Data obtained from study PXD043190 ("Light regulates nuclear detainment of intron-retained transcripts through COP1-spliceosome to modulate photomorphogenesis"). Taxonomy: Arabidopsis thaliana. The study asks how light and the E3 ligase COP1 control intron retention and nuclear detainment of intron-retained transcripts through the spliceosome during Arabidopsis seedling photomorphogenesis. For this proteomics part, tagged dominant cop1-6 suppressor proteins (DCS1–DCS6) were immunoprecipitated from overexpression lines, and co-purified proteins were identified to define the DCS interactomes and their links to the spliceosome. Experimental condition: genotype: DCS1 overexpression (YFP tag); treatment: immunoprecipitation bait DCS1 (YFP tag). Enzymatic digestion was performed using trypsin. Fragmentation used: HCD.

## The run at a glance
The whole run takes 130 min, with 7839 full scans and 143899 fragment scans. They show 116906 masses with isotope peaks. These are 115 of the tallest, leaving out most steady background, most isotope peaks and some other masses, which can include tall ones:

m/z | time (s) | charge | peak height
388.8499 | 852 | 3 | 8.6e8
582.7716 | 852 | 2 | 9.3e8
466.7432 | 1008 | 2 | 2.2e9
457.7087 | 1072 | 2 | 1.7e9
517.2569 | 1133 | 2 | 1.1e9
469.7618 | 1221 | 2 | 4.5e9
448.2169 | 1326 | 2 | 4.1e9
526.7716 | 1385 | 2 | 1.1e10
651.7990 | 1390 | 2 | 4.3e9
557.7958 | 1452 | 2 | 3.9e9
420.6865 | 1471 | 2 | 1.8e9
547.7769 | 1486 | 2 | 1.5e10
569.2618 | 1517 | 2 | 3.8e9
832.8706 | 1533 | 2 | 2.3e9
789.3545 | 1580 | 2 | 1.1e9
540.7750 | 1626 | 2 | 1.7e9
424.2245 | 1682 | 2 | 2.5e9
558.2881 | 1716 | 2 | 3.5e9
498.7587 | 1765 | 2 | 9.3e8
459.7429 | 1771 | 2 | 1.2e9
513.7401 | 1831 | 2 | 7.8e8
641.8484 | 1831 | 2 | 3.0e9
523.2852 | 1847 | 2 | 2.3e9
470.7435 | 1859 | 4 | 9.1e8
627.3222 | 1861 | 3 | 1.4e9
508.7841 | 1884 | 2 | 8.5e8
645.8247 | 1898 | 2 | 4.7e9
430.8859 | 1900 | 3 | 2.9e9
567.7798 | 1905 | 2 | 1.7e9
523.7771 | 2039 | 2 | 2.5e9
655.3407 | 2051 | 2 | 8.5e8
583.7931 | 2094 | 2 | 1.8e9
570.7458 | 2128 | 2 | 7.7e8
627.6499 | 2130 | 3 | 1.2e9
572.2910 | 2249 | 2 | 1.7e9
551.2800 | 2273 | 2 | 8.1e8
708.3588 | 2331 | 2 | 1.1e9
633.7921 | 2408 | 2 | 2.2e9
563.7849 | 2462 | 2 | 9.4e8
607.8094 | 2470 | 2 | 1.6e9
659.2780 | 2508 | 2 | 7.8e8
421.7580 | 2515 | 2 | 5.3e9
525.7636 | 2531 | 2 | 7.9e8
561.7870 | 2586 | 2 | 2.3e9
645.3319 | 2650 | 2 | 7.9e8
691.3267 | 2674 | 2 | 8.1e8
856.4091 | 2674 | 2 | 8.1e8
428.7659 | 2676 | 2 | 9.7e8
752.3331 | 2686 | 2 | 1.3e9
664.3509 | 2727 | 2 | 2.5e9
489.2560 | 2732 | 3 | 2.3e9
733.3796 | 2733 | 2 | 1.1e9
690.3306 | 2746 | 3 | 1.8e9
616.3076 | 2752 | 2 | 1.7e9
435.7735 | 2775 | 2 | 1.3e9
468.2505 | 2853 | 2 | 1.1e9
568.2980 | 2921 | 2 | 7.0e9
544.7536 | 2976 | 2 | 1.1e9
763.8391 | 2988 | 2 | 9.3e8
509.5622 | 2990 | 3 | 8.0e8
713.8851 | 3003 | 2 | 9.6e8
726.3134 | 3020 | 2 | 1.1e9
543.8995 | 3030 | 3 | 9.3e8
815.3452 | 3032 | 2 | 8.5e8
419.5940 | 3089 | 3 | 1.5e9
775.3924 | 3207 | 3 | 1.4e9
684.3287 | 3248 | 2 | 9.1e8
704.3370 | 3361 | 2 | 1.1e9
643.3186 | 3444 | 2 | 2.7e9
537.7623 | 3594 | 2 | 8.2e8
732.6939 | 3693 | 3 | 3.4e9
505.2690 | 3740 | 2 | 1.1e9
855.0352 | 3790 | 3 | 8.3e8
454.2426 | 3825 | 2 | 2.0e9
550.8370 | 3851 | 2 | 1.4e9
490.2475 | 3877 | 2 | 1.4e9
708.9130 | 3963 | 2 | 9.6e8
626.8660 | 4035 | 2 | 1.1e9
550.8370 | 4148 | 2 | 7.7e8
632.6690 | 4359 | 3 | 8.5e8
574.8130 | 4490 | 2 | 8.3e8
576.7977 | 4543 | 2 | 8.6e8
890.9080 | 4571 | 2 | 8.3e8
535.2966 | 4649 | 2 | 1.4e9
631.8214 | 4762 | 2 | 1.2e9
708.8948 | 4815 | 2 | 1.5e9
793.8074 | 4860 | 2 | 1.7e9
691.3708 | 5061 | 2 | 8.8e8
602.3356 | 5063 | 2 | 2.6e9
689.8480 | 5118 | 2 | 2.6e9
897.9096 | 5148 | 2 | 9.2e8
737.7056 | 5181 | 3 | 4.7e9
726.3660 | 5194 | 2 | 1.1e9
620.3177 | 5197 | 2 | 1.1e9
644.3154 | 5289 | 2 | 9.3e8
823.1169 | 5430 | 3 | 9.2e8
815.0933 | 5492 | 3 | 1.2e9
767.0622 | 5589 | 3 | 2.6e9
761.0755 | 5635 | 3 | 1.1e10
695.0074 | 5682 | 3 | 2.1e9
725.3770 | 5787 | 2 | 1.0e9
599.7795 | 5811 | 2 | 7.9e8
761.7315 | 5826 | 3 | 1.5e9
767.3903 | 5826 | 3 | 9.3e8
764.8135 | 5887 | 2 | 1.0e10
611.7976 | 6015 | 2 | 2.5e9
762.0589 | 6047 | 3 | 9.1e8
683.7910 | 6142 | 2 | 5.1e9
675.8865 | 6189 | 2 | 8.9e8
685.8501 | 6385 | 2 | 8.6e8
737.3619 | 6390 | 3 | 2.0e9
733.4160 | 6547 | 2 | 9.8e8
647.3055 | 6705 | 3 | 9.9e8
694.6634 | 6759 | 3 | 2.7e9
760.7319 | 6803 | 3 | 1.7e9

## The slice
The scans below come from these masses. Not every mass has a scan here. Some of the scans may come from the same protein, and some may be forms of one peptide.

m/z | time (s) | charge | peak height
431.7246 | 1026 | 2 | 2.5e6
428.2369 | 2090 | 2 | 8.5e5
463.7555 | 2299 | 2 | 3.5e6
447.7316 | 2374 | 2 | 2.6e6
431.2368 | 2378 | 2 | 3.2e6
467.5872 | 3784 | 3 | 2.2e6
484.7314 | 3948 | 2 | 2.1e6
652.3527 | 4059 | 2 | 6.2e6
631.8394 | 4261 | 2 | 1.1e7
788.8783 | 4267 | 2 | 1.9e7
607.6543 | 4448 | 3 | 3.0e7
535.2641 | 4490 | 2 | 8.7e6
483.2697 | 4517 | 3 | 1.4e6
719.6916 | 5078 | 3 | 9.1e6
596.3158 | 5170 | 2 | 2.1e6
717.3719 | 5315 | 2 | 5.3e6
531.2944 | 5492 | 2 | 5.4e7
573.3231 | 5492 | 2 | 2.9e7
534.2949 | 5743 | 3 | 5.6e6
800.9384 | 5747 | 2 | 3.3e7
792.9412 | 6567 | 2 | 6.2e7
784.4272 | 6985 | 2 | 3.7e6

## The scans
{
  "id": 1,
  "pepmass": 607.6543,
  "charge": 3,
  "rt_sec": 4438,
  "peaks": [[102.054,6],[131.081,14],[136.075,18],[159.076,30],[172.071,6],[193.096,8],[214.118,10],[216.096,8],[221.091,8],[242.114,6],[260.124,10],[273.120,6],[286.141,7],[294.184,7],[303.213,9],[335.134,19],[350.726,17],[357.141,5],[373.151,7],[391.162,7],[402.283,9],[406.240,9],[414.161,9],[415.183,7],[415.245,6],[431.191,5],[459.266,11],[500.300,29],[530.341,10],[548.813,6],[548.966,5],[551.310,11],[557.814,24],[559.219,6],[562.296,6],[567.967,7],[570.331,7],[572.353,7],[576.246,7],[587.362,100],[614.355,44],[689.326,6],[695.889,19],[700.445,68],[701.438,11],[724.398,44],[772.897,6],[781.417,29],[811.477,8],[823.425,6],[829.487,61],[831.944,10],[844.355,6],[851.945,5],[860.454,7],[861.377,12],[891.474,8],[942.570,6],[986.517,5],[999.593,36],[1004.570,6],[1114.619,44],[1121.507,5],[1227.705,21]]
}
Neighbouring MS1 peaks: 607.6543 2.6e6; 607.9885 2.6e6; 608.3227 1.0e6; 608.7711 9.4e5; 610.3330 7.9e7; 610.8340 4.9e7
Annotated peaks: imm. E (102.054); a2 (131.081); imm. Y (136.075); b2 (159.076); internal NG (172.071); internal GY-28 (193.096); internal TN (216.096); internal GY (221.091); b3-18 (242.114); b3 (260.124); internal GTN (273.120); internal LDG (286.141); y5(2+) (294.184); y2 (303.213); internal NGY (335.134); y6(2+) (350.726); b4-17 (357.141); y3 (402.283); y7-18(2+) (406.240); b5-17 (414.161); internal DGLE (415.183); y7(2+) (415.245); b5 (431.191); y9(2+) (500.300); y4 (530.341); y10-18(2+) (548.813); y10(2+) (557.814); y5-17 (570.331); b6-18 (576.246); y5 (587.362); y11(2+) (614.355); b7-18 (689.326); y12(2+) (695.889); y6 (700.445); y13(2+) (724.398); y14(2+) (781.417); y7-18 (811.477); y15-17(2+) (823.425); y7 (829.487); y15(2+) (831.944); y16-17(2+) (851.945); y16(2+) (860.454); b9-18 (861.377); y8 (942.570); y9 (999.593); y10 (1114.619); b11 (1121.507); y11 (1227.705)
Proposed peptide: TGTNGYLDGLEIGQVRK (confidence 0.99)
Source protein: ATP synthase subunit alpha, chloroplastic (atpA, P56757)

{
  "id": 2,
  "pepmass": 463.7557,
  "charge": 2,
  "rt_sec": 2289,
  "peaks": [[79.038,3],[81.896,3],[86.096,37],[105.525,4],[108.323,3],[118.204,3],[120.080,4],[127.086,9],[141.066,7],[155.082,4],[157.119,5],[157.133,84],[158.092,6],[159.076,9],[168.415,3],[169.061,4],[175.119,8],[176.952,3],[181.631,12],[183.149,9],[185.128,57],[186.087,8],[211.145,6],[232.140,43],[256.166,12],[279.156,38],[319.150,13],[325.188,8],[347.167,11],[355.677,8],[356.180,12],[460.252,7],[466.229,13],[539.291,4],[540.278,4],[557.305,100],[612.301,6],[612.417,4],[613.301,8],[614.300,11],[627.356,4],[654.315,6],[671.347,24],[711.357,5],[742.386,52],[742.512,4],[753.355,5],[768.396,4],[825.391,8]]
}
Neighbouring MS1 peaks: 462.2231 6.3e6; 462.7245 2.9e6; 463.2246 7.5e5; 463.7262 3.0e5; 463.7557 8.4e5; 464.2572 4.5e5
Annotated peaks: imm. L/I (86.096); a2 (157.133); y1-17 (158.092); y1 (175.119); internal PI-28 (183.149); b2 (185.128); internal AN (186.087); internal PI (211.145); y2 (232.140); b3 (256.166); y5(2+) (279.156); internal NPI (325.188); y3 (347.167); y4 (460.252); y5-18 (539.291); y5-17 (540.278); y5 (557.305); y6-17 (654.315); y6 (671.347); y7 (742.386)
Proposed peptide: ALANPIDGR (confidence 0.99)
Source protein: ATP synthase subunit alpha, chloroplastic (atpA, P56757)

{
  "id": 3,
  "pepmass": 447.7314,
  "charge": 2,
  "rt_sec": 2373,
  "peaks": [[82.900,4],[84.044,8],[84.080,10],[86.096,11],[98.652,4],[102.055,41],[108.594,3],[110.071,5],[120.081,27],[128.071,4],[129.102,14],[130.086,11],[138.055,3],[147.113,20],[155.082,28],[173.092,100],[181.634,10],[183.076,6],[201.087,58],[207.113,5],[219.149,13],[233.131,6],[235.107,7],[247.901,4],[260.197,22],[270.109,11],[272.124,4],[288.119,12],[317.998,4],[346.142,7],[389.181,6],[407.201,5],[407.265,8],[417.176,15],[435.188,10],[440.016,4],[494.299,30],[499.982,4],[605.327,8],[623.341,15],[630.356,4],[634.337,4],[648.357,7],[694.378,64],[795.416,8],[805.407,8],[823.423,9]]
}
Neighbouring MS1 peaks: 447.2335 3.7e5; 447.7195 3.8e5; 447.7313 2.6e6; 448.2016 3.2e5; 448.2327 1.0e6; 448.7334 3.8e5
Annotated peaks: imm. E-18 (84.044); imm. K-17 (84.080); imm. L/I (86.096); imm. E (102.055); imm. F (120.081); y1-18 (129.102); y1-17 (130.086); y1 (147.113); a2 (173.092); b2-18 (183.076); b2 (201.087); internal SF-28 (207.113); internal SF (235.107); y2 (260.197); internal AES-18 (270.109); b3 (272.124); internal AES (288.119); y3 (407.265); internal AESF (435.188); y4 (494.299); y5-18 (605.327); y5 (623.341); y6 (694.378); y7-18 (805.407); y7 (823.423)
Proposed peptide: AEAESFLK (confidence 0.99)
Source protein: ATP synthase subunit alpha, chloroplastic (atpA, P56757)

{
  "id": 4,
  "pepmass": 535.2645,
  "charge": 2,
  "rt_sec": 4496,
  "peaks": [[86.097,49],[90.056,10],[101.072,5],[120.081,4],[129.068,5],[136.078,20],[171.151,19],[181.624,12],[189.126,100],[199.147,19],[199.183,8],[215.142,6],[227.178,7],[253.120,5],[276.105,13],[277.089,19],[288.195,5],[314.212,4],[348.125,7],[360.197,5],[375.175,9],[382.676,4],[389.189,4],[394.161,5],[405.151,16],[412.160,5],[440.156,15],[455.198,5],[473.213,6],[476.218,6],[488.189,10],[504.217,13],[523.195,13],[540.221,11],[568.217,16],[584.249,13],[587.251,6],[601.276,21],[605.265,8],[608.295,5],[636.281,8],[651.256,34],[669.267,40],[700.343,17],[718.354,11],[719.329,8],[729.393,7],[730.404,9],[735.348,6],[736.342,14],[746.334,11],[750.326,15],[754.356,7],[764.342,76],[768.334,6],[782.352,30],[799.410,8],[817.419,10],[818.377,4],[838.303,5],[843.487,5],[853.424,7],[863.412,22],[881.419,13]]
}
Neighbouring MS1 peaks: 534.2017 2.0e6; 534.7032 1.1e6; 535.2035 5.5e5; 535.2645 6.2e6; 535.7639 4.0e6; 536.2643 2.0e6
Annotated peaks: imm. L/I (86.097); y1 (90.056); a2 (101.072); b2 (129.068); imm. Y (136.078); internal VV-28 (171.151); y2 (189.126); internal VV (199.147); internal TI (215.142); b3 (276.105); internal M(ox)E (277.089); y3 (288.195); internal TIV (314.212); internal AM(ox)E (348.125); b4 (405.151); internal M(ox)EY (440.156); b5-64 (504.217); a5 (540.221); b5 (568.217); b6-64 (605.265); b6-18 (651.256); b6 (669.267); b7-64 (718.354); a7 (754.356); b7-18 (764.342); b7 (782.352); b8-64 (817.419); a8 (853.424); b8-18 (863.412); b8 (881.419)
Proposed peptide: GAM(ox)EYTIVVA (confidence 0.99)
Source protein: ATP synthase subunit alpha, chloroplastic (atpA, P56757)

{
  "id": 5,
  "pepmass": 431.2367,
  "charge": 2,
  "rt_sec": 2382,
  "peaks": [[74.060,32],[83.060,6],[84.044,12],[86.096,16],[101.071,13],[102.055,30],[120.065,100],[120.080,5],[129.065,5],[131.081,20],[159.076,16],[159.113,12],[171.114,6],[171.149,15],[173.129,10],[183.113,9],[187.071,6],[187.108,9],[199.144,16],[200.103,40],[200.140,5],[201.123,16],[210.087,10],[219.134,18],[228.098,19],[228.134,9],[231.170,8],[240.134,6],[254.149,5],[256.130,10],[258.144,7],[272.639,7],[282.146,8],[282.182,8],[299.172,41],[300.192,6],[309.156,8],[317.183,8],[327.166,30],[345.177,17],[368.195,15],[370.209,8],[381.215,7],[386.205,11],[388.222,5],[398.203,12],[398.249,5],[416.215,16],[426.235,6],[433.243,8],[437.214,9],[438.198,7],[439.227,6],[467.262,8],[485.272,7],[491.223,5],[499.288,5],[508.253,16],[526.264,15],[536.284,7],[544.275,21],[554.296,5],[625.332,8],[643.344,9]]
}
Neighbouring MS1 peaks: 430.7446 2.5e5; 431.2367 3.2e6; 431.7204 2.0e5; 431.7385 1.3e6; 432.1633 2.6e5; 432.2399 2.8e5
Annotated peaks: imm. T (74.060); imm. Q-17 (84.044); imm. Q (101.071); y1-18 (102.055); y1 (120.065); a2 (131.081); b2 (159.076); internal SV-28 (159.113); internal VA (171.114); internal VV-28 (171.149); internal SV (187.108); internal VV (199.144); internal AQ (200.103); internal QV-28 (200.140); y2-18 (201.123); y2 (219.134); b3-18 (228.098); internal QV (228.134); internal SVA-18 (240.134); internal SVA (258.144); internal VAQ (299.172); y3-18 (300.192); a4 (317.183); b4-18 (327.166); b4 (345.177); internal SVAQ (386.205); a5 (388.222); b5-18 (398.203); b5 (416.215); y5-18 (499.288); b6-18 (526.264); b6 (544.275); b7-18 (625.332); b7 (643.344)
Proposed peptide: ASSVAQVVT (confidence 0.99)
Source protein: ATP synthase subunit alpha, chloroplastic (atpA, P56757)

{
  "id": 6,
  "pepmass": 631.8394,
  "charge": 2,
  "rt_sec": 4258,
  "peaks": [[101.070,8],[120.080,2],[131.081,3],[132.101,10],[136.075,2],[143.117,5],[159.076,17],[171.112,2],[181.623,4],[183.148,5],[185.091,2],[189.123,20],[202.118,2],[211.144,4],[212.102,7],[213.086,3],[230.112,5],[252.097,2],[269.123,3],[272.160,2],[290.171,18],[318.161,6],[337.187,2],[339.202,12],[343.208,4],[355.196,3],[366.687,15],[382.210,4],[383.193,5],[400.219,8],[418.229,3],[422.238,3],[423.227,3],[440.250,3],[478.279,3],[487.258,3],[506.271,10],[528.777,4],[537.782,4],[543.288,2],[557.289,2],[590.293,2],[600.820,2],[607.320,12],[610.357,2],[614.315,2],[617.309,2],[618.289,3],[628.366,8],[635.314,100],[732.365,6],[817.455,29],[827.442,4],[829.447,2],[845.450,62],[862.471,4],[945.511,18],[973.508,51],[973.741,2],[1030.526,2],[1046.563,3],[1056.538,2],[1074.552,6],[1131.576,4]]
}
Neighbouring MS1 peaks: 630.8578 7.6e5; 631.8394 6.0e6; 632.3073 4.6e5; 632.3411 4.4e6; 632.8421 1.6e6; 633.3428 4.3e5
Annotated peaks: imm. Q (101.070); internal TG-28 (131.081); y1 (132.101); imm. Y (136.075); internal TG (159.076); y2-18 (171.112); internal PL-28 (183.148); y2 (189.123); internal QT-28 (202.118); internal PL (211.144); internal QT-18 (212.102); internal QT (230.112); y3-18 (272.160); y3 (290.171); b5(2+) (318.161); internal PLQ (339.202); b3 (343.208); b6(2+) (366.687); y4-18 (400.219); y4 (418.229); b7(2+) (423.227); internal PLQT (440.250); a4 (478.279); b8(2+) (487.258); b4 (506.271); b9-18(2+) (528.777); b9(2+) (537.782); b10-18(2+) (557.289); a5 (607.320); y6-18 (610.357); b5-18 (617.309); b5-17 (618.289); y6 (628.366); b5 (635.314); b6 (732.365); a7 (817.455); b7-18 (827.442); b7 (845.450); a8 (945.511); b8 (973.508); a9 (1046.563); b9-18 (1056.538); b9 (1074.552); b10 (1131.576)
Proposed peptide: RSVYEPLQTGL (confidence 0.99)
Source protein: ATP synthase subunit alpha, chloroplastic (atpA, P56757)

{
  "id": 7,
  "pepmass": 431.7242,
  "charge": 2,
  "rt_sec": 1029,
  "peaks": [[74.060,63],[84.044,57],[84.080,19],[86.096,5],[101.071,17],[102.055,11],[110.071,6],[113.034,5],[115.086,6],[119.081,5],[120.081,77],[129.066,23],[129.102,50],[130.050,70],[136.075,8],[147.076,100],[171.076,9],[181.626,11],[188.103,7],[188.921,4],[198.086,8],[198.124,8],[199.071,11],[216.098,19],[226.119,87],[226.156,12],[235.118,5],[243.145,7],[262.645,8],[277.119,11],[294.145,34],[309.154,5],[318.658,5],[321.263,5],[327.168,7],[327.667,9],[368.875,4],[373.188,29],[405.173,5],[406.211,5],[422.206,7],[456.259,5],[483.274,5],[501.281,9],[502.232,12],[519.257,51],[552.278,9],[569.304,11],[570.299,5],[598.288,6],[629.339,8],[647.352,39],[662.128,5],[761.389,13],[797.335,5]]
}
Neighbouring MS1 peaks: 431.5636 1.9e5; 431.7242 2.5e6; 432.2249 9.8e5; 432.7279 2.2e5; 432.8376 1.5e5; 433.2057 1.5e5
Annotated peaks: a1 (74.060); imm. Q-17 (84.044); imm. K-17 (84.080); imm. Q (101.071); imm. F (120.081); y1-18 (129.066); y1-17 (130.050); y1 (147.076); a2 (188.103); b2-18 (198.086); internal PQ-28 (198.124); b2-17 (199.071); b2 (216.098); internal PQ (226.119); internal KP (226.156); internal NK (243.145); y2-17 (277.119); y2 (294.145); b3-17 (327.168); internal PQF (373.188); y3-17 (405.173); y3 (422.206); internal KPQF (501.281); y4-17 (502.232); y4 (519.257); b5-17 (552.278); b5 (569.304); y5 (647.352); y6 (761.389)
Proposed peptide: TNKPQFQ (confidence 0.99)
Source protein: ATP synthase subunit alpha, chloroplastic (atpA, P56757)

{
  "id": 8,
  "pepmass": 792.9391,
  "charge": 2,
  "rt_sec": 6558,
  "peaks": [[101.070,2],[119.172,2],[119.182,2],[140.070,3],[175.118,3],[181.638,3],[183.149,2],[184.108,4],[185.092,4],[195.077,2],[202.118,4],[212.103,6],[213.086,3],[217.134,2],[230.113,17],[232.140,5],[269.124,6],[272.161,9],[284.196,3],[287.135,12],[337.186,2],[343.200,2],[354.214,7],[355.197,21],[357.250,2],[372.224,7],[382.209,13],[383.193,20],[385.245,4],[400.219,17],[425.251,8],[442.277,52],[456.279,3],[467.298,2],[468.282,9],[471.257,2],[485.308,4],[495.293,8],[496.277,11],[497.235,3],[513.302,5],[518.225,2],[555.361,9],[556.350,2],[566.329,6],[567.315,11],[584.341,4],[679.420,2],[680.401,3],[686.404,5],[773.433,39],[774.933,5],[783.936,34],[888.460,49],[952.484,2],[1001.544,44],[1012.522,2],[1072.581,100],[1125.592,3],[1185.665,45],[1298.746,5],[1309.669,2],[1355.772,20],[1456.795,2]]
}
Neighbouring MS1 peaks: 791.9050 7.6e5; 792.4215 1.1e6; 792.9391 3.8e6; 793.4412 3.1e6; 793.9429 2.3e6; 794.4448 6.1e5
Annotated peaks: a1 (101.070); y1 (175.118); a2 (202.118); b2-18 (212.103); b2-17 (213.086); b2 (230.113); y2 (232.140); b3-18 (269.124); internal TGL (272.161); internal GLI (284.196); b3 (287.135); a4 (372.224); b4-18 (382.209); b4-17 (383.193); internal TGLI (385.245); b4 (400.219); y4-17 (425.251); y4 (442.277); a5 (485.308); b5-18 (495.293); b5-17 (496.277); b5 (513.302); y5 (555.361); b6-18 (566.329); b6-17 (567.315); b6 (584.341); b7-18 (679.420); b7-17 (680.401); y6 (686.404); y7 (773.433); precursor-18(2+) (783.936); y8 (888.460); y9 (1001.544); y10 (1072.581); b11-18 (1125.592); y11 (1185.665); y12 (1298.746); y13 (1355.772)
Proposed peptide: QTGLIAIDSMIPIGR (confidence 0.99)
Source protein: ATP synthase subunit alpha, chloroplastic (atpA, P56757)

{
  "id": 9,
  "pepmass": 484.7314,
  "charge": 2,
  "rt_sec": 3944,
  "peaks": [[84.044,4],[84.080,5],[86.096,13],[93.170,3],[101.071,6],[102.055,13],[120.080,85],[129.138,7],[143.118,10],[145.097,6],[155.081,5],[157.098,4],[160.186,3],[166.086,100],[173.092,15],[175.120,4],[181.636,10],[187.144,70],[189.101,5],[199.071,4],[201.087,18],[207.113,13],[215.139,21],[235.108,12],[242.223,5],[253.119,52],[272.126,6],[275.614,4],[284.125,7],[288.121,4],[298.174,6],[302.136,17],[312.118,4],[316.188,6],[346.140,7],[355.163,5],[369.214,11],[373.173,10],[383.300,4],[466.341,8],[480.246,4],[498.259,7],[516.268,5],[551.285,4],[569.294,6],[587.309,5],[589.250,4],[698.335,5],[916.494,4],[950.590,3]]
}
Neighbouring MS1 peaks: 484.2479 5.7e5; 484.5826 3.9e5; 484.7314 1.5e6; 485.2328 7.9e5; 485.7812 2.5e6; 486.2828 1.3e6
Annotated peaks: imm. E-18 (84.044); imm. L/I (86.096); imm. E (102.055); imm. F (120.080); internal TA-28 (145.097); internal TA-18 (155.081); y1 (166.086); internal TA (173.092); a2 (187.144); internal AE (201.087); b2 (215.139); y2-18 (235.108); y2 (253.119); internal AEA (272.126); internal TAE-18 (284.125); internal AES (288.121); b3-18 (298.174); internal TAE (302.136); b3 (316.188); b4-18 (369.214); internal TAEA (373.173); b5-18 (498.259); b5 (516.268); b6-18 (569.294); b6 (587.309); b7-18 (698.335)
Proposed peptide: TLTAEAESF (confidence 0.99)
Source protein: ATP synthase subunit alpha, chloroplastic (atpA, P56757)

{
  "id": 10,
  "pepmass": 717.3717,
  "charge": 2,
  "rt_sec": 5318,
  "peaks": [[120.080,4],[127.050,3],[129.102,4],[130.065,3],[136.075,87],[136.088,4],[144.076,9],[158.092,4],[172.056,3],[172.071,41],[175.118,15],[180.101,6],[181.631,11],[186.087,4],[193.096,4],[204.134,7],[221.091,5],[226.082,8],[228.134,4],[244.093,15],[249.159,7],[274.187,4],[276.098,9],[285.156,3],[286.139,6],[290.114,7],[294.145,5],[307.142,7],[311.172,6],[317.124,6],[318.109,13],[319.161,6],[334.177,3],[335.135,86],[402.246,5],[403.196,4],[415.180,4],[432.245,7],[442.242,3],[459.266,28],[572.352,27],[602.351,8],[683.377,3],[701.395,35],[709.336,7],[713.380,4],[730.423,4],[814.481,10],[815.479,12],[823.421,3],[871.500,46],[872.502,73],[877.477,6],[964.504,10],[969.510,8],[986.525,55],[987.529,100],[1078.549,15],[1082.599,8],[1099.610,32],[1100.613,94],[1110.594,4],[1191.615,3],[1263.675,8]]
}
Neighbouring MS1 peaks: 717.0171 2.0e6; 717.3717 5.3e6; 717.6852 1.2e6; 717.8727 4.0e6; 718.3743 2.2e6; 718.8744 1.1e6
Annotated peaks: imm. Y (136.075); a2 (144.076); y1-17 (158.092); b2 (172.071); y1 (175.118); internal GQ (186.087); internal GY-28 (193.096); internal GY (221.091); internal QV (228.134); y2 (274.187); internal GQV (285.156); internal LDG (286.139); a3 (307.142); b3-18 (317.124); b3-17 (318.109); internal GYL (334.177); b3 (335.135); y3 (402.246); internal DGLE (415.180); y4-17 (442.242); y4 (459.266); y5 (572.352); y6-18 (683.377); y6 (701.395); y7 (814.481); y8 (871.500); y9 (986.525); y10 (1099.610)
Proposed peptide: NGYLDGLEIGQVR (confidence 0.99)
Source protein: ATP synthase subunit alpha, chloroplastic (atpA, P56757)

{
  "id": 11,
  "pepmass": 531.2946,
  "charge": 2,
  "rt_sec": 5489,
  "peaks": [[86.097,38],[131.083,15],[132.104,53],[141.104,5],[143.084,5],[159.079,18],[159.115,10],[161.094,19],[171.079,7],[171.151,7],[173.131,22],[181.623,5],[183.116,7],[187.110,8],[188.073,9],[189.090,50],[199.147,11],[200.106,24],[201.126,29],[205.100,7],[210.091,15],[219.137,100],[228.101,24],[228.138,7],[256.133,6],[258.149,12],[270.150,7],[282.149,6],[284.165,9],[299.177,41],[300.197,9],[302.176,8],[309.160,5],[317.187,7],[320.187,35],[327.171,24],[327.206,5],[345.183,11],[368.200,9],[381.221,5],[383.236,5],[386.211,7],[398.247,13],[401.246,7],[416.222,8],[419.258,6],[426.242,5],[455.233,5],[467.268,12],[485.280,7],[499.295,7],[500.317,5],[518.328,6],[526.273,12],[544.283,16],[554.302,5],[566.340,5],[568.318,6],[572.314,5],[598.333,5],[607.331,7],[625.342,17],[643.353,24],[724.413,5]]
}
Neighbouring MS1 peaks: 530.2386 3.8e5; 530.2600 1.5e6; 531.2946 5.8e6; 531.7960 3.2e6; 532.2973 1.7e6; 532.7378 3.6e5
Against scan 5, this peptide measures about 200.12 Da heavier. Shared peaks include that scan's b2, b4, b5, b6 and b7. Moved by the same mass: that scan's y1 to 320.187 (y3 here), y2 to 419.258 (y4 here).
Annotated peaks: imm. L/I (86.097); a2 (131.083); y1 (132.104); b2 (159.079); internal SV-28 (159.115); internal TS-28 (161.094); internal TS-18 (171.079); internal VV-28 (171.151); internal SV (187.110); internal TS (189.090); internal VV (199.147); internal AQ (200.106); y2-18 (201.126); y2 (219.137); b3-18 (228.101); internal QV (228.138); internal SVA (258.149); internal VAQ (299.177); internal VVT (300.197); y3-18 (302.176); a4 (317.187); y3 (320.187); b4-18 (327.171); internal QVV (327.206); b4 (345.183); internal SVAQ (386.211); internal VAQV (398.247); y4-18 (401.246); b5 (416.222); y4 (419.258); y5-18 (500.317); y5 (518.328); b6-18 (526.273); b6 (544.283); b7-18 (625.342); b7 (643.353); b8-18 (724.413)
Proposed peptide: ASSVAQVVTSL (confidence 0.99)
Source protein: ATP synthase subunit alpha, chloroplastic (atpA, P56757)

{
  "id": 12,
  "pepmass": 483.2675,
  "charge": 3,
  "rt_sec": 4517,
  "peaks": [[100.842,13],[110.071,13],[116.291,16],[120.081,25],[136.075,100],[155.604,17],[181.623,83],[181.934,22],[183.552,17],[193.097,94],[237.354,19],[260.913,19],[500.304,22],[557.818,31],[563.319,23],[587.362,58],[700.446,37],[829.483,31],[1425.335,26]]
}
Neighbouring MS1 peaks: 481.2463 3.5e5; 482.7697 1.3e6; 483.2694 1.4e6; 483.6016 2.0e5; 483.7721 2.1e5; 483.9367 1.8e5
Compared with scan 1, this peptide measures about 373.16 Da lighter. Recurring here: that scan's y5, y6, y7, y9(2+) and y10(2+).
Annotated peaks: imm. Y (136.075); a2 (193.097); y9(2+) (500.304); y10(2+) (557.818); y5 (587.362); y6 (700.446); y7 (829.483)
Proposed peptide: GYLDGLEIGQVRK (confidence 0.90)
Source protein: ATP synthase subunit alpha, chloroplastic (atpA, P56757)

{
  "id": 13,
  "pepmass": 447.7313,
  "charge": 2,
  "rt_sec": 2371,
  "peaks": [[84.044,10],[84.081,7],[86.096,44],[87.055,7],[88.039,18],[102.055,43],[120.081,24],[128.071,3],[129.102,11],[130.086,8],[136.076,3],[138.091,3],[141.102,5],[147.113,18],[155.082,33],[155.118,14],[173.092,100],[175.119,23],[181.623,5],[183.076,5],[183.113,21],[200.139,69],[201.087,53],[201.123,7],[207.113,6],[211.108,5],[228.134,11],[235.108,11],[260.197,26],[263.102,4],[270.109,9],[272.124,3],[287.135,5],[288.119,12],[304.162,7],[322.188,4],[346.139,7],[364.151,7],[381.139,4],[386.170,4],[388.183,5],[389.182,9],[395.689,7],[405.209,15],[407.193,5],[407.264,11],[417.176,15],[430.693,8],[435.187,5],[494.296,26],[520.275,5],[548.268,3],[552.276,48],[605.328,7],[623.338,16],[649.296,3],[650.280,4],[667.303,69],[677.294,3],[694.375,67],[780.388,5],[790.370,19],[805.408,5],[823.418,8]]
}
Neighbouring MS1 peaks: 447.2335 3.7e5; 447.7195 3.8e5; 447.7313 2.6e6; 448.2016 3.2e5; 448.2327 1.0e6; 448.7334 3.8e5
Same precursor as scan 3 and at about the same time. Shared peaks include that scan's b3, y1, y2, y3, y4, y5, y6 and y7.
Annotated peaks: imm. E-18 (84.044); imm. K-17 (84.081); imm. L/I (86.096); imm. E (102.055); imm. F (120.081); y1-18 (129.102); y1-17 (130.086); y1 (147.113); a2 (173.092); b2-18 (183.076); b2 (201.087); internal SF-28 (207.113); internal SF (235.108); y2 (260.197); internal AES-18 (270.109); b3 (272.124); internal AES (288.119); internal ESF-18 (346.139); internal ESF (364.151); y3 (407.264); internal AESF (435.187); y4 (494.296); y5-18 (605.328); y5 (623.338); y6 (694.375); y7-18 (805.408); y7 (823.418)
Proposed peptide: AEAESFLK (confidence 0.99)
Source protein: ATP synthase subunit alpha, chloroplastic (atpA, P56757)

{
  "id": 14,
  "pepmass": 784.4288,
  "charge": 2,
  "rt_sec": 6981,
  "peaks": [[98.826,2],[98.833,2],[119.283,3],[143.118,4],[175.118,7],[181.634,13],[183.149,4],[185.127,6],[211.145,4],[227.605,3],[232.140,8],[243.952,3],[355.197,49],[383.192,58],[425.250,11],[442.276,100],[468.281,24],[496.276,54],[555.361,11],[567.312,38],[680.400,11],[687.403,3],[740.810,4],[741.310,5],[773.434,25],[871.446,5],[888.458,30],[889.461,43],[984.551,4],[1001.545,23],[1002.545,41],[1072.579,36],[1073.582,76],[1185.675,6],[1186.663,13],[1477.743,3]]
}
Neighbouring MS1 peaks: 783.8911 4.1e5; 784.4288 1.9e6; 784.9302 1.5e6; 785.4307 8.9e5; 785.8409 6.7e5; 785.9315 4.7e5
Against scan 8, the neutral mass is about 17.02 Da lighter. The peaks in common include scan 8's y2, y4, y5, y7, y8, y9, y10 and y11. Shifted by that mass: that scan's b4 to 383.192, b5 to 496.276, b6 to 567.312.
Annotated peaks: y1 (175.118); internal IP-28 (183.149); internal IA (185.127); internal IP (211.145); y2 (232.140); a4 (355.197); b4 (383.192); y4-17 (425.250); y4 (442.276); a5 (468.281); b5 (496.276); y5 (555.361); b6 (567.312); b7 (680.400); y7 (773.434); y8 (888.458); y9 (1001.545); y10 (1072.579); y11 (1185.675)
Proposed peptide: (pyro)-QTGLIAIDSMIPIGR (confidence 0.99)
Source protein: ATP synthase subunit alpha, chloroplastic (atpA, P56757)

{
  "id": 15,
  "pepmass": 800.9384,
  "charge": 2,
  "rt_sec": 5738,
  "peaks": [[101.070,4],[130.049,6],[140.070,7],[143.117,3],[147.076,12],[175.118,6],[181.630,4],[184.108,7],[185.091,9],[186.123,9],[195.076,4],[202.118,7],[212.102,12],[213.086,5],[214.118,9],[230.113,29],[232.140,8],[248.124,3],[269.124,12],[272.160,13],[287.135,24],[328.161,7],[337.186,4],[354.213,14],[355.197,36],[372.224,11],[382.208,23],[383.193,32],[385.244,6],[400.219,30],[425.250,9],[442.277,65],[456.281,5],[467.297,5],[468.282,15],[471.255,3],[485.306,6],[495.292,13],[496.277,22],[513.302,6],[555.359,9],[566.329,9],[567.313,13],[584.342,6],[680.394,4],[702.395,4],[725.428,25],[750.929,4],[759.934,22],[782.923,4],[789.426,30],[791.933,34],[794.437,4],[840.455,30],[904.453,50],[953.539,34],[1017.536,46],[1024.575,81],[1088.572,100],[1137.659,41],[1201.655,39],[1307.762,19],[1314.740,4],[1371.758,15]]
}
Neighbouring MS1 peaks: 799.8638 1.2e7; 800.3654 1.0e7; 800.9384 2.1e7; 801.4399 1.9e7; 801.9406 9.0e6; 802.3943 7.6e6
Relative to scan 8, this peptide measures about 16.00 Da heavier. Shared peaks include scan 8's b3, b4, b5, b6, y1, y2, y4 and y5. Moved by the same mass: scan 8's y6 to 702.395, y7 to 789.426, y8 to 904.453, y9 to 1017.536, y10 to 1088.572.
Annotated peaks: a1 (101.070); y1 (175.118); a2 (202.118); b2-18 (212.102); b2-17 (213.086); b2 (230.113); y2 (232.140); b3-18 (269.124); internal TGL (272.160); b3 (287.135); a4 (372.224); b4-18 (382.208); b4-17 (383.193); internal TGLI (385.244); b4 (400.219); y4-17 (425.250); y4 (442.277); a5 (485.306); b5-18 (495.292); b5-17 (496.277); b5 (513.302); y5 (555.359); b6-18 (566.329); b6-17 (567.313); b6 (584.342); b7-17 (680.394); y6 (702.395); y7-64 (725.428); y7 (789.426); precursor-18(2+) (791.933); b8-18 (794.437); y8-64 (840.455); y8 (904.453); y9-64 (953.539); y9 (1017.536); y10-64 (1024.575); y10 (1088.572); y11-64 (1137.659); y11 (1201.655); y13-64 (1307.762); y12 (1314.740); y13 (1371.758)
Proposed peptide: QTGLIAIDSM(ox)IPIGR (confidence 0.99)
Source protein: ATP synthase subunit alpha, chloroplastic (atpA, P56757)

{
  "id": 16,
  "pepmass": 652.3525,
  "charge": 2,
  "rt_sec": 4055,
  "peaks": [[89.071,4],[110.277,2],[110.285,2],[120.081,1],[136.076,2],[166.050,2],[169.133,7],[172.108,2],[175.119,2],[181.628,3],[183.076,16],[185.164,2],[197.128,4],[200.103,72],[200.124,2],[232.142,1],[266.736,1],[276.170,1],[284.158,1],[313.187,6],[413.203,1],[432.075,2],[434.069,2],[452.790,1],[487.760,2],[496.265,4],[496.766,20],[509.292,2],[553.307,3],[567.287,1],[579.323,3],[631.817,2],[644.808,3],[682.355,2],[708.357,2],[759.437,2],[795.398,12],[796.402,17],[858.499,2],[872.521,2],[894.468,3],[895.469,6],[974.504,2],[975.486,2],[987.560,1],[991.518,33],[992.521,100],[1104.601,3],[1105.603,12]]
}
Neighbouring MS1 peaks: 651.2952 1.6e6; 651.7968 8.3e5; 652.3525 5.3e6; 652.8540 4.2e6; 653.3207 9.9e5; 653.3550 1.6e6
Annotated peaks: imm. Y (136.076); internal PV-28 (169.133); a2 (172.108); y1 (175.119); b2-17 (183.076); internal PV (197.128); b2 (200.103); y2 (232.142); internal PVS (284.158); b3 (313.187); internal PVSE (413.203); y9(2+) (496.265); y5 (579.323); y7 (795.398); y8 (894.468); y9 (991.518); y10 (1104.601)
Proposed peptide: AQIPVSEAYLGR (confidence 0.99)
Source protein: ATP synthase subunit alpha, chloroplastic (atpA, P56757)

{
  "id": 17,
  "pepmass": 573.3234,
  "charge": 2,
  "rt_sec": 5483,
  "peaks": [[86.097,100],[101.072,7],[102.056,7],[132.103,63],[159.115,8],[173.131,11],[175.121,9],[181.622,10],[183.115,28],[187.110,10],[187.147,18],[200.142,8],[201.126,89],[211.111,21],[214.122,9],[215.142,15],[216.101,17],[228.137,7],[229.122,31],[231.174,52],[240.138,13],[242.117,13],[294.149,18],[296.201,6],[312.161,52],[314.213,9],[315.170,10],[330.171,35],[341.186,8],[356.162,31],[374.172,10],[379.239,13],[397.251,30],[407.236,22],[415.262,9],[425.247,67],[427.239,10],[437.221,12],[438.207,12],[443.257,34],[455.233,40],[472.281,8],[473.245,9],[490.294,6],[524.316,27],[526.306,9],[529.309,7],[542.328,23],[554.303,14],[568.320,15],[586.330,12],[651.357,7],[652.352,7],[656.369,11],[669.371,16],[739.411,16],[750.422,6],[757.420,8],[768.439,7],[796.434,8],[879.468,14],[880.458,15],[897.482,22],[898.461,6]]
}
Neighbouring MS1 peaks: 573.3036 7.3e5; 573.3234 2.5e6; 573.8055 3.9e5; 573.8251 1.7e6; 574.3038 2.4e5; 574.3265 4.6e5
Annotated peaks: imm. L/I (86.097); a1 (102.056); y1 (132.103); internal TI-28 (187.147); a2 (201.126); b2-18 (211.111); internal VN (214.122); internal TI (215.142); internal NT (216.101); b2 (229.122); y2 (231.174); b3-18 (312.161); y3-18 (314.213); internal VNT (315.170); b3 (330.171); internal NTGT (374.172); a4 (415.262); b4-18 (425.247); b4 (443.257); y5-18 (472.281); y5 (490.294); b5-18 (524.316); b5 (542.328); y6-18 (586.330); b6 (656.369); b7-18 (739.411); b7 (757.420); b8-18 (796.434); b9-18 (897.482); b9-17 (898.461)
Proposed peptide: EVTIVNTGTVL (confidence 0.99)
Source protein: ATP synthase subunit alpha, chloroplastic (atpA, P56757)

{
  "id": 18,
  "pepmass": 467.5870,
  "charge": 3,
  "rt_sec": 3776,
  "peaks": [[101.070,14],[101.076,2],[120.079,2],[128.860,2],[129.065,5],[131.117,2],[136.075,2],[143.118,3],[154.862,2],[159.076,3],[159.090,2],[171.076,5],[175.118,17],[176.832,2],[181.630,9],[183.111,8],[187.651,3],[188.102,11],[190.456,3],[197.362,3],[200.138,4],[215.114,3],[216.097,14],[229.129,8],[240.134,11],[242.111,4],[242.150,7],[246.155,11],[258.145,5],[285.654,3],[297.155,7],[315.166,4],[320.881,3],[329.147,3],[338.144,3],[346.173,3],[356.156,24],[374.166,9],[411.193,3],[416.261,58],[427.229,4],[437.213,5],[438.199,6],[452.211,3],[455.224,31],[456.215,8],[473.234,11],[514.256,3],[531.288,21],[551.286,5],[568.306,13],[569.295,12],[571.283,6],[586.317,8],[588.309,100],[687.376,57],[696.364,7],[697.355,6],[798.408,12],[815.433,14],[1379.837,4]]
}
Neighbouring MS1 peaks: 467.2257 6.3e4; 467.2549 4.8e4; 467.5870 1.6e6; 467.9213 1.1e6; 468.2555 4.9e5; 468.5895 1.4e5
Annotated peaks: imm. Q (101.070); internal TG (159.076); y1 (175.118); a2 (188.102); b2 (216.097); y2-17 (229.129); internal GTV-18 (240.134); internal LQ (242.150); y2 (246.155); internal GTV (258.145); y6-18(2+) (285.654); internal VGDG (329.147); a4 (346.173); b4-18 (356.156); b4 (374.166); y4 (416.261); b5-18 (455.224); b5 (473.234); y5-17 (514.256); y5 (531.288); b6-18 (568.306); b6-17 (569.295); y6-17 (571.283); b6 (586.317); y6 (588.309); y7 (687.376); b7-18 (696.364); b7-17 (697.355); y8-17 (798.408); y8 (815.433)
Proposed peptide: NTGTVLQVGDGIAR (confidence 0.99)
Source protein: ATP synthase subunit alpha, chloroplastic (atpA, P56757)

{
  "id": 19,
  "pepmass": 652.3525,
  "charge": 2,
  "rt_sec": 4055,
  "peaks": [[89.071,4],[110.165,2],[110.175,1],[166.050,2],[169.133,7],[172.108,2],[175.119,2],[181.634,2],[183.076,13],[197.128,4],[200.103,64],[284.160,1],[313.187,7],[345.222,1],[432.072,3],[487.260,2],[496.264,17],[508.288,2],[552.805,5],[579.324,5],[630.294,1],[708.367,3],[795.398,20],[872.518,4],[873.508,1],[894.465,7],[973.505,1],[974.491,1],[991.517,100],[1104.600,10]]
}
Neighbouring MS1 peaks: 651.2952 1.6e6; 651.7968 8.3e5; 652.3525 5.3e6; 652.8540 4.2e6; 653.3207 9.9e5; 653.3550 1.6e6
The same precursor as scan 16 and at about the same time. The peaks in common include that scan's b3, y1, y5, y7, y8, y9, y9(2+) and y10.
Annotated peaks: internal PV-28 (169.133); a2 (172.108); y1 (175.119); b2-17 (183.076); internal PV (197.128); b2 (200.103); internal PVS (284.160); b3 (313.187); y3 (345.222); y9-18(2+) (487.260); y9(2+) (496.264); y4 (508.288); y10(2+) (552.805); y5 (579.324); y6 (708.367); y7 (795.398); y8 (894.465); y9-18 (973.505); y9-17 (974.491); y9 (991.517); y10 (1104.600)
Proposed peptide: AQIPVSEAYLGR (confidence 0.99)
Source protein: ATP synthase subunit alpha, chloroplastic (atpA, P56757)

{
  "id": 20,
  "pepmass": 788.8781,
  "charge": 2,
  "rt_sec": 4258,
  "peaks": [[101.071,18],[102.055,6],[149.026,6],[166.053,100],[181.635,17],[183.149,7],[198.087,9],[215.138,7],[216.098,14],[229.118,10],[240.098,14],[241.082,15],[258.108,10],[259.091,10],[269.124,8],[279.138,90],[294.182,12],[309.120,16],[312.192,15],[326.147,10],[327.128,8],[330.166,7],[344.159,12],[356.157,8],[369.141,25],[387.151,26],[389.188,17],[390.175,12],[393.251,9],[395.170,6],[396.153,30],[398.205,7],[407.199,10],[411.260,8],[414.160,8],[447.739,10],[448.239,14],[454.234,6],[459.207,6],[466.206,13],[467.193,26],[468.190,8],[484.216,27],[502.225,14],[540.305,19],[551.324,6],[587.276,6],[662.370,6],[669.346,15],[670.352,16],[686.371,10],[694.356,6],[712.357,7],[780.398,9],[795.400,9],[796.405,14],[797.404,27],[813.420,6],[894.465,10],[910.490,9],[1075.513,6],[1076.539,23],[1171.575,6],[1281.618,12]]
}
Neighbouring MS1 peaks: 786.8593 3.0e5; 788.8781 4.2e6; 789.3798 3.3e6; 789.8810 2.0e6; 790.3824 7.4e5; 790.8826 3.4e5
Annotated peaks: a1 (101.071); imm. E (102.055); y1 (166.053); b2-18 (198.087); y2-64 (215.138); b2 (216.098); internal VE (229.118); internal EQ-18 (240.098); internal EE-18 (241.082); internal EQ (258.108); internal EE (259.091); y2 (279.138); internal PLT-18 (294.182); internal PLT (312.192); b3-18 (326.147); b3-17 (327.128); internal TVE (330.166); b3 (344.159); internal EEQ-18 (369.141); internal EEQ (387.151); y3-18 (389.188); y3-17 (390.175); y3 (407.199); internal PLTV (411.260); b4-17 (414.160); internal TVEE (459.207); b5-18 (484.216); b5 (502.225); internal PLTVE (540.305); internal PLTVEE (669.346); b7-18 (694.356); b7 (712.357); b8-18 (795.400); b8 (813.420); b9-18 (894.465); y9 (1075.513); b12-17 (1281.618)
Proposed peptide: QSQSAPLTVEEQIM(ox) (confidence 0.99)
Source protein: ATP synthase subunit alpha, chloroplastic (atpA, P56757)

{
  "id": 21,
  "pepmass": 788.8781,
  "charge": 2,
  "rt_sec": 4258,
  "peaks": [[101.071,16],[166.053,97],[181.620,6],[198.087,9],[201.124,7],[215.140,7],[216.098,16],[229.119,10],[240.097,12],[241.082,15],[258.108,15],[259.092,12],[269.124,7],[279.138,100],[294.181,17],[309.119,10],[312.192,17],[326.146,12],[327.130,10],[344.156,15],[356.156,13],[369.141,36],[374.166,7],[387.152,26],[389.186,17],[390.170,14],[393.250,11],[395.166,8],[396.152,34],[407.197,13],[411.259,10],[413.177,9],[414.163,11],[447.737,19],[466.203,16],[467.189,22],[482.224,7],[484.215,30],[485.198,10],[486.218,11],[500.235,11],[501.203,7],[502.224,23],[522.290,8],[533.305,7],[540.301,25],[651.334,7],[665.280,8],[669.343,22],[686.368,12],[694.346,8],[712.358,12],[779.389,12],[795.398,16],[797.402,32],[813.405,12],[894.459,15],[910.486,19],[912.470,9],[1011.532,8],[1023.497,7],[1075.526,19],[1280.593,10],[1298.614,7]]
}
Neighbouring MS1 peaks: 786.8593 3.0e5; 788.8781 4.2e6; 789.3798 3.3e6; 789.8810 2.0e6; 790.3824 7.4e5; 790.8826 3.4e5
The same precursor as scan 20 and at about the same time. Shared peaks include that scan's b3, b5, b7, b8, y1, y2, y3 and y9.
Annotated peaks: a1 (101.071); y1 (166.053); b2-18 (198.087); internal TV (201.124); y2-64 (215.140); b2 (216.098); internal VE (229.119); internal EQ-18 (240.097); internal EE-18 (241.082); internal EQ (258.108); internal EE (259.092); y2 (279.138); internal PLT-18 (294.181); internal PLT (312.192); b3-18 (326.146); b3-17 (327.130); b3 (344.156); internal EEQ-18 (369.141); internal SQSA (374.166); internal EEQ (387.152); y3-18 (389.186); y3-17 (390.170); y3 (407.197); internal PLTV (411.259); b4-18 (413.177); b4-17 (414.163); b5-18 (484.215); b5-17 (485.198); internal VEEQ (486.218); internal EEQI (500.235); b5 (502.224); internal PLTVE (540.301); y5 (665.280); internal PLTVEE (669.343); b7-18 (694.346); b7 (712.358); b8-18 (795.398); b8 (813.405); b9-18 (894.459); b9 (912.470); y9-64 (1011.532); b10-18 (1023.497); y9 (1075.526); b12-18 (1280.593); b12 (1298.614)
Proposed peptide: QSQSAPLTVEEQIM(ox) (confidence 0.99)
Source protein: ATP synthase subunit alpha, chloroplastic (atpA, P56757)

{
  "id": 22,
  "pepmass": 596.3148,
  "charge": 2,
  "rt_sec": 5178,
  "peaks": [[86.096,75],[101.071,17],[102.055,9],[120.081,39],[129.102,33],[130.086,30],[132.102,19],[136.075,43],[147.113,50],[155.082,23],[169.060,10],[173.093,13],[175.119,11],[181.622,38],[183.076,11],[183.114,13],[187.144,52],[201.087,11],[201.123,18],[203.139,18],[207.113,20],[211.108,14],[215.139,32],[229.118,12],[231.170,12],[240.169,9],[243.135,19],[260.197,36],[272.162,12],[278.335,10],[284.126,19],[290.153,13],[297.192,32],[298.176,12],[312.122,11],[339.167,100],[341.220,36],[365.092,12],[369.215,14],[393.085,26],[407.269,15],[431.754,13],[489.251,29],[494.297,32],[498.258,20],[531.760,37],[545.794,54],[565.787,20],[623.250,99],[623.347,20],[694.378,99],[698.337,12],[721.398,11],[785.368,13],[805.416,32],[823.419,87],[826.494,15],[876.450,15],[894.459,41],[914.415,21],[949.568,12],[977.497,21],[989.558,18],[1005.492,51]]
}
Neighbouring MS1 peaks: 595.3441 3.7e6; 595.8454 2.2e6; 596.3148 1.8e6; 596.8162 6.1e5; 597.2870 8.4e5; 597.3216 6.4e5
Against scan 3, the neutral mass is about 297.17 Da heavier. The peaks in common include that scan's y1, y2, y3, y4, y5, y6 and y7. Shifted by that mass: scan 3's b2 to 498.258 (b5 here).
Annotated peaks: imm. L/I (86.096); imm. E (102.055); imm. F (120.081); y1-18 (129.102); y1-17 (130.086); y1 (147.113); internal T(-h2o)A (155.082); internal AE-28 (173.093); internal AE-18 (183.076); a2 (187.144); internal AE (201.087); b2 (215.139); y2 (260.197); internal T(-h2o)AE (284.126); b3 (298.176); a4 (341.220); b4 (369.215); y3 (407.269); y9(2+) (489.251); y4 (494.297); b5 (498.258); y10(2+) (545.794); y5 (623.347); y6 (694.378); b7 (698.337); b8 (785.368); y7-18 (805.416); y7 (823.419); y8-18 (876.450); y8 (894.459); y9 (977.497)
Proposed peptide: TLT(-h2o)AEAESFLK (confidence 0.85)
Source protein: ATP synthase subunit alpha, chloroplastic (atpA, P56757)

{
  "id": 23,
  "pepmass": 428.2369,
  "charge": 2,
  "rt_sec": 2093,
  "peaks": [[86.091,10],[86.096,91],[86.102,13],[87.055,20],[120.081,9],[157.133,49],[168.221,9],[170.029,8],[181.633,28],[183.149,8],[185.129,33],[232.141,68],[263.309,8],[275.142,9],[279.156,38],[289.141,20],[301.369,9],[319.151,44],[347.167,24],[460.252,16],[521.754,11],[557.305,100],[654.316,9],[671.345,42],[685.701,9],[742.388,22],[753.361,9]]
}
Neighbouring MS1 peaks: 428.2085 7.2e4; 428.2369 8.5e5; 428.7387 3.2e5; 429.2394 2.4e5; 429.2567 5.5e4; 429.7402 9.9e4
Compared with scan 2, the neutral mass is about 71.04 Da lighter. Shared peaks include scan 2's y2, y3, y4, y5, y5(2+), y6 and y7. Shifted by that mass: scan 2's b3 to 185.129 (b2 here).
Annotated peaks: imm. L/I (86.096); imm. N (87.055); a2 (157.133); b2 (185.129); y2 (232.141); y5(2+) (279.156); y3 (347.167); y4 (460.252); y5 (557.305); y6-17 (654.316); y6 (671.345); y7 (742.388)
Proposed peptide: LANPIDGR (confidence 0.99)
Source protein: ATP synthase subunit alpha, chloroplastic (atpA, P56757)

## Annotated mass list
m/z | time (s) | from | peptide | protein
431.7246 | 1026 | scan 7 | TNKPQFQ | atpA
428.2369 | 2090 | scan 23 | LANPIDGR | atpA
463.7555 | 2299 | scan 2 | ALANPIDGR | atpA
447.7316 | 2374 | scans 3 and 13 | AEAESFLK | atpA
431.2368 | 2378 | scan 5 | ASSVAQVVT | atpA
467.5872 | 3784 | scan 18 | NTGTVLQVGDGIAR | atpA
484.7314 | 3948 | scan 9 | TLTAEAESF | atpA
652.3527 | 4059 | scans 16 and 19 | AQIPVSEAYLGR | atpA
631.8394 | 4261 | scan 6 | RSVYEPLQTGL | atpA
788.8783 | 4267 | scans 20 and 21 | QSQSAPLTVEEQIM(ox) | atpA
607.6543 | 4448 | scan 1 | TGTNGYLDGLEIGQVRK | atpA
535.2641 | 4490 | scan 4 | GAM(ox)EYTIVVA | atpA
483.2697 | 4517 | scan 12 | GYLDGLEIGQVRK | atpA
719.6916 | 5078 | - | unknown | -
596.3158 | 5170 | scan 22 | TLT(-h2o)AEAESFLK | atpA
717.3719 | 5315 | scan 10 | NGYLDGLEIGQVR | atpA
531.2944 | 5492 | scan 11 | ASSVAQVVTSL | atpA
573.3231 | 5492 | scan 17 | EVTIVNTGTVL | atpA
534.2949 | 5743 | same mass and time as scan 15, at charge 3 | QTGLIAIDSM(ox)IPIGR | atpA
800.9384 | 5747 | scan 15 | QTGLIAIDSM(ox)IPIGR | atpA
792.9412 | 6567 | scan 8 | QTGLIAIDSMIPIGR | atpA
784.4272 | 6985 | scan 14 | (pyro)-QTGLIAIDSMIPIGR | atpA

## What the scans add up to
- Scans 1, 2, 3, 4, 5, 6, 7, 8, 9, 10, 11, 12, 13, 14, 15, 16, 17, 18, 19, 20, 21, 22 and 23: 18 peptides of ATP synthase subunit alpha, chloroplastic (atpA, P56757). These scans cover residues 23-41, 96-107, 111-119, 141-162, 203-213, 217-226, 423-436, 440-456, 467-473 and 481-491 of its 507 residues.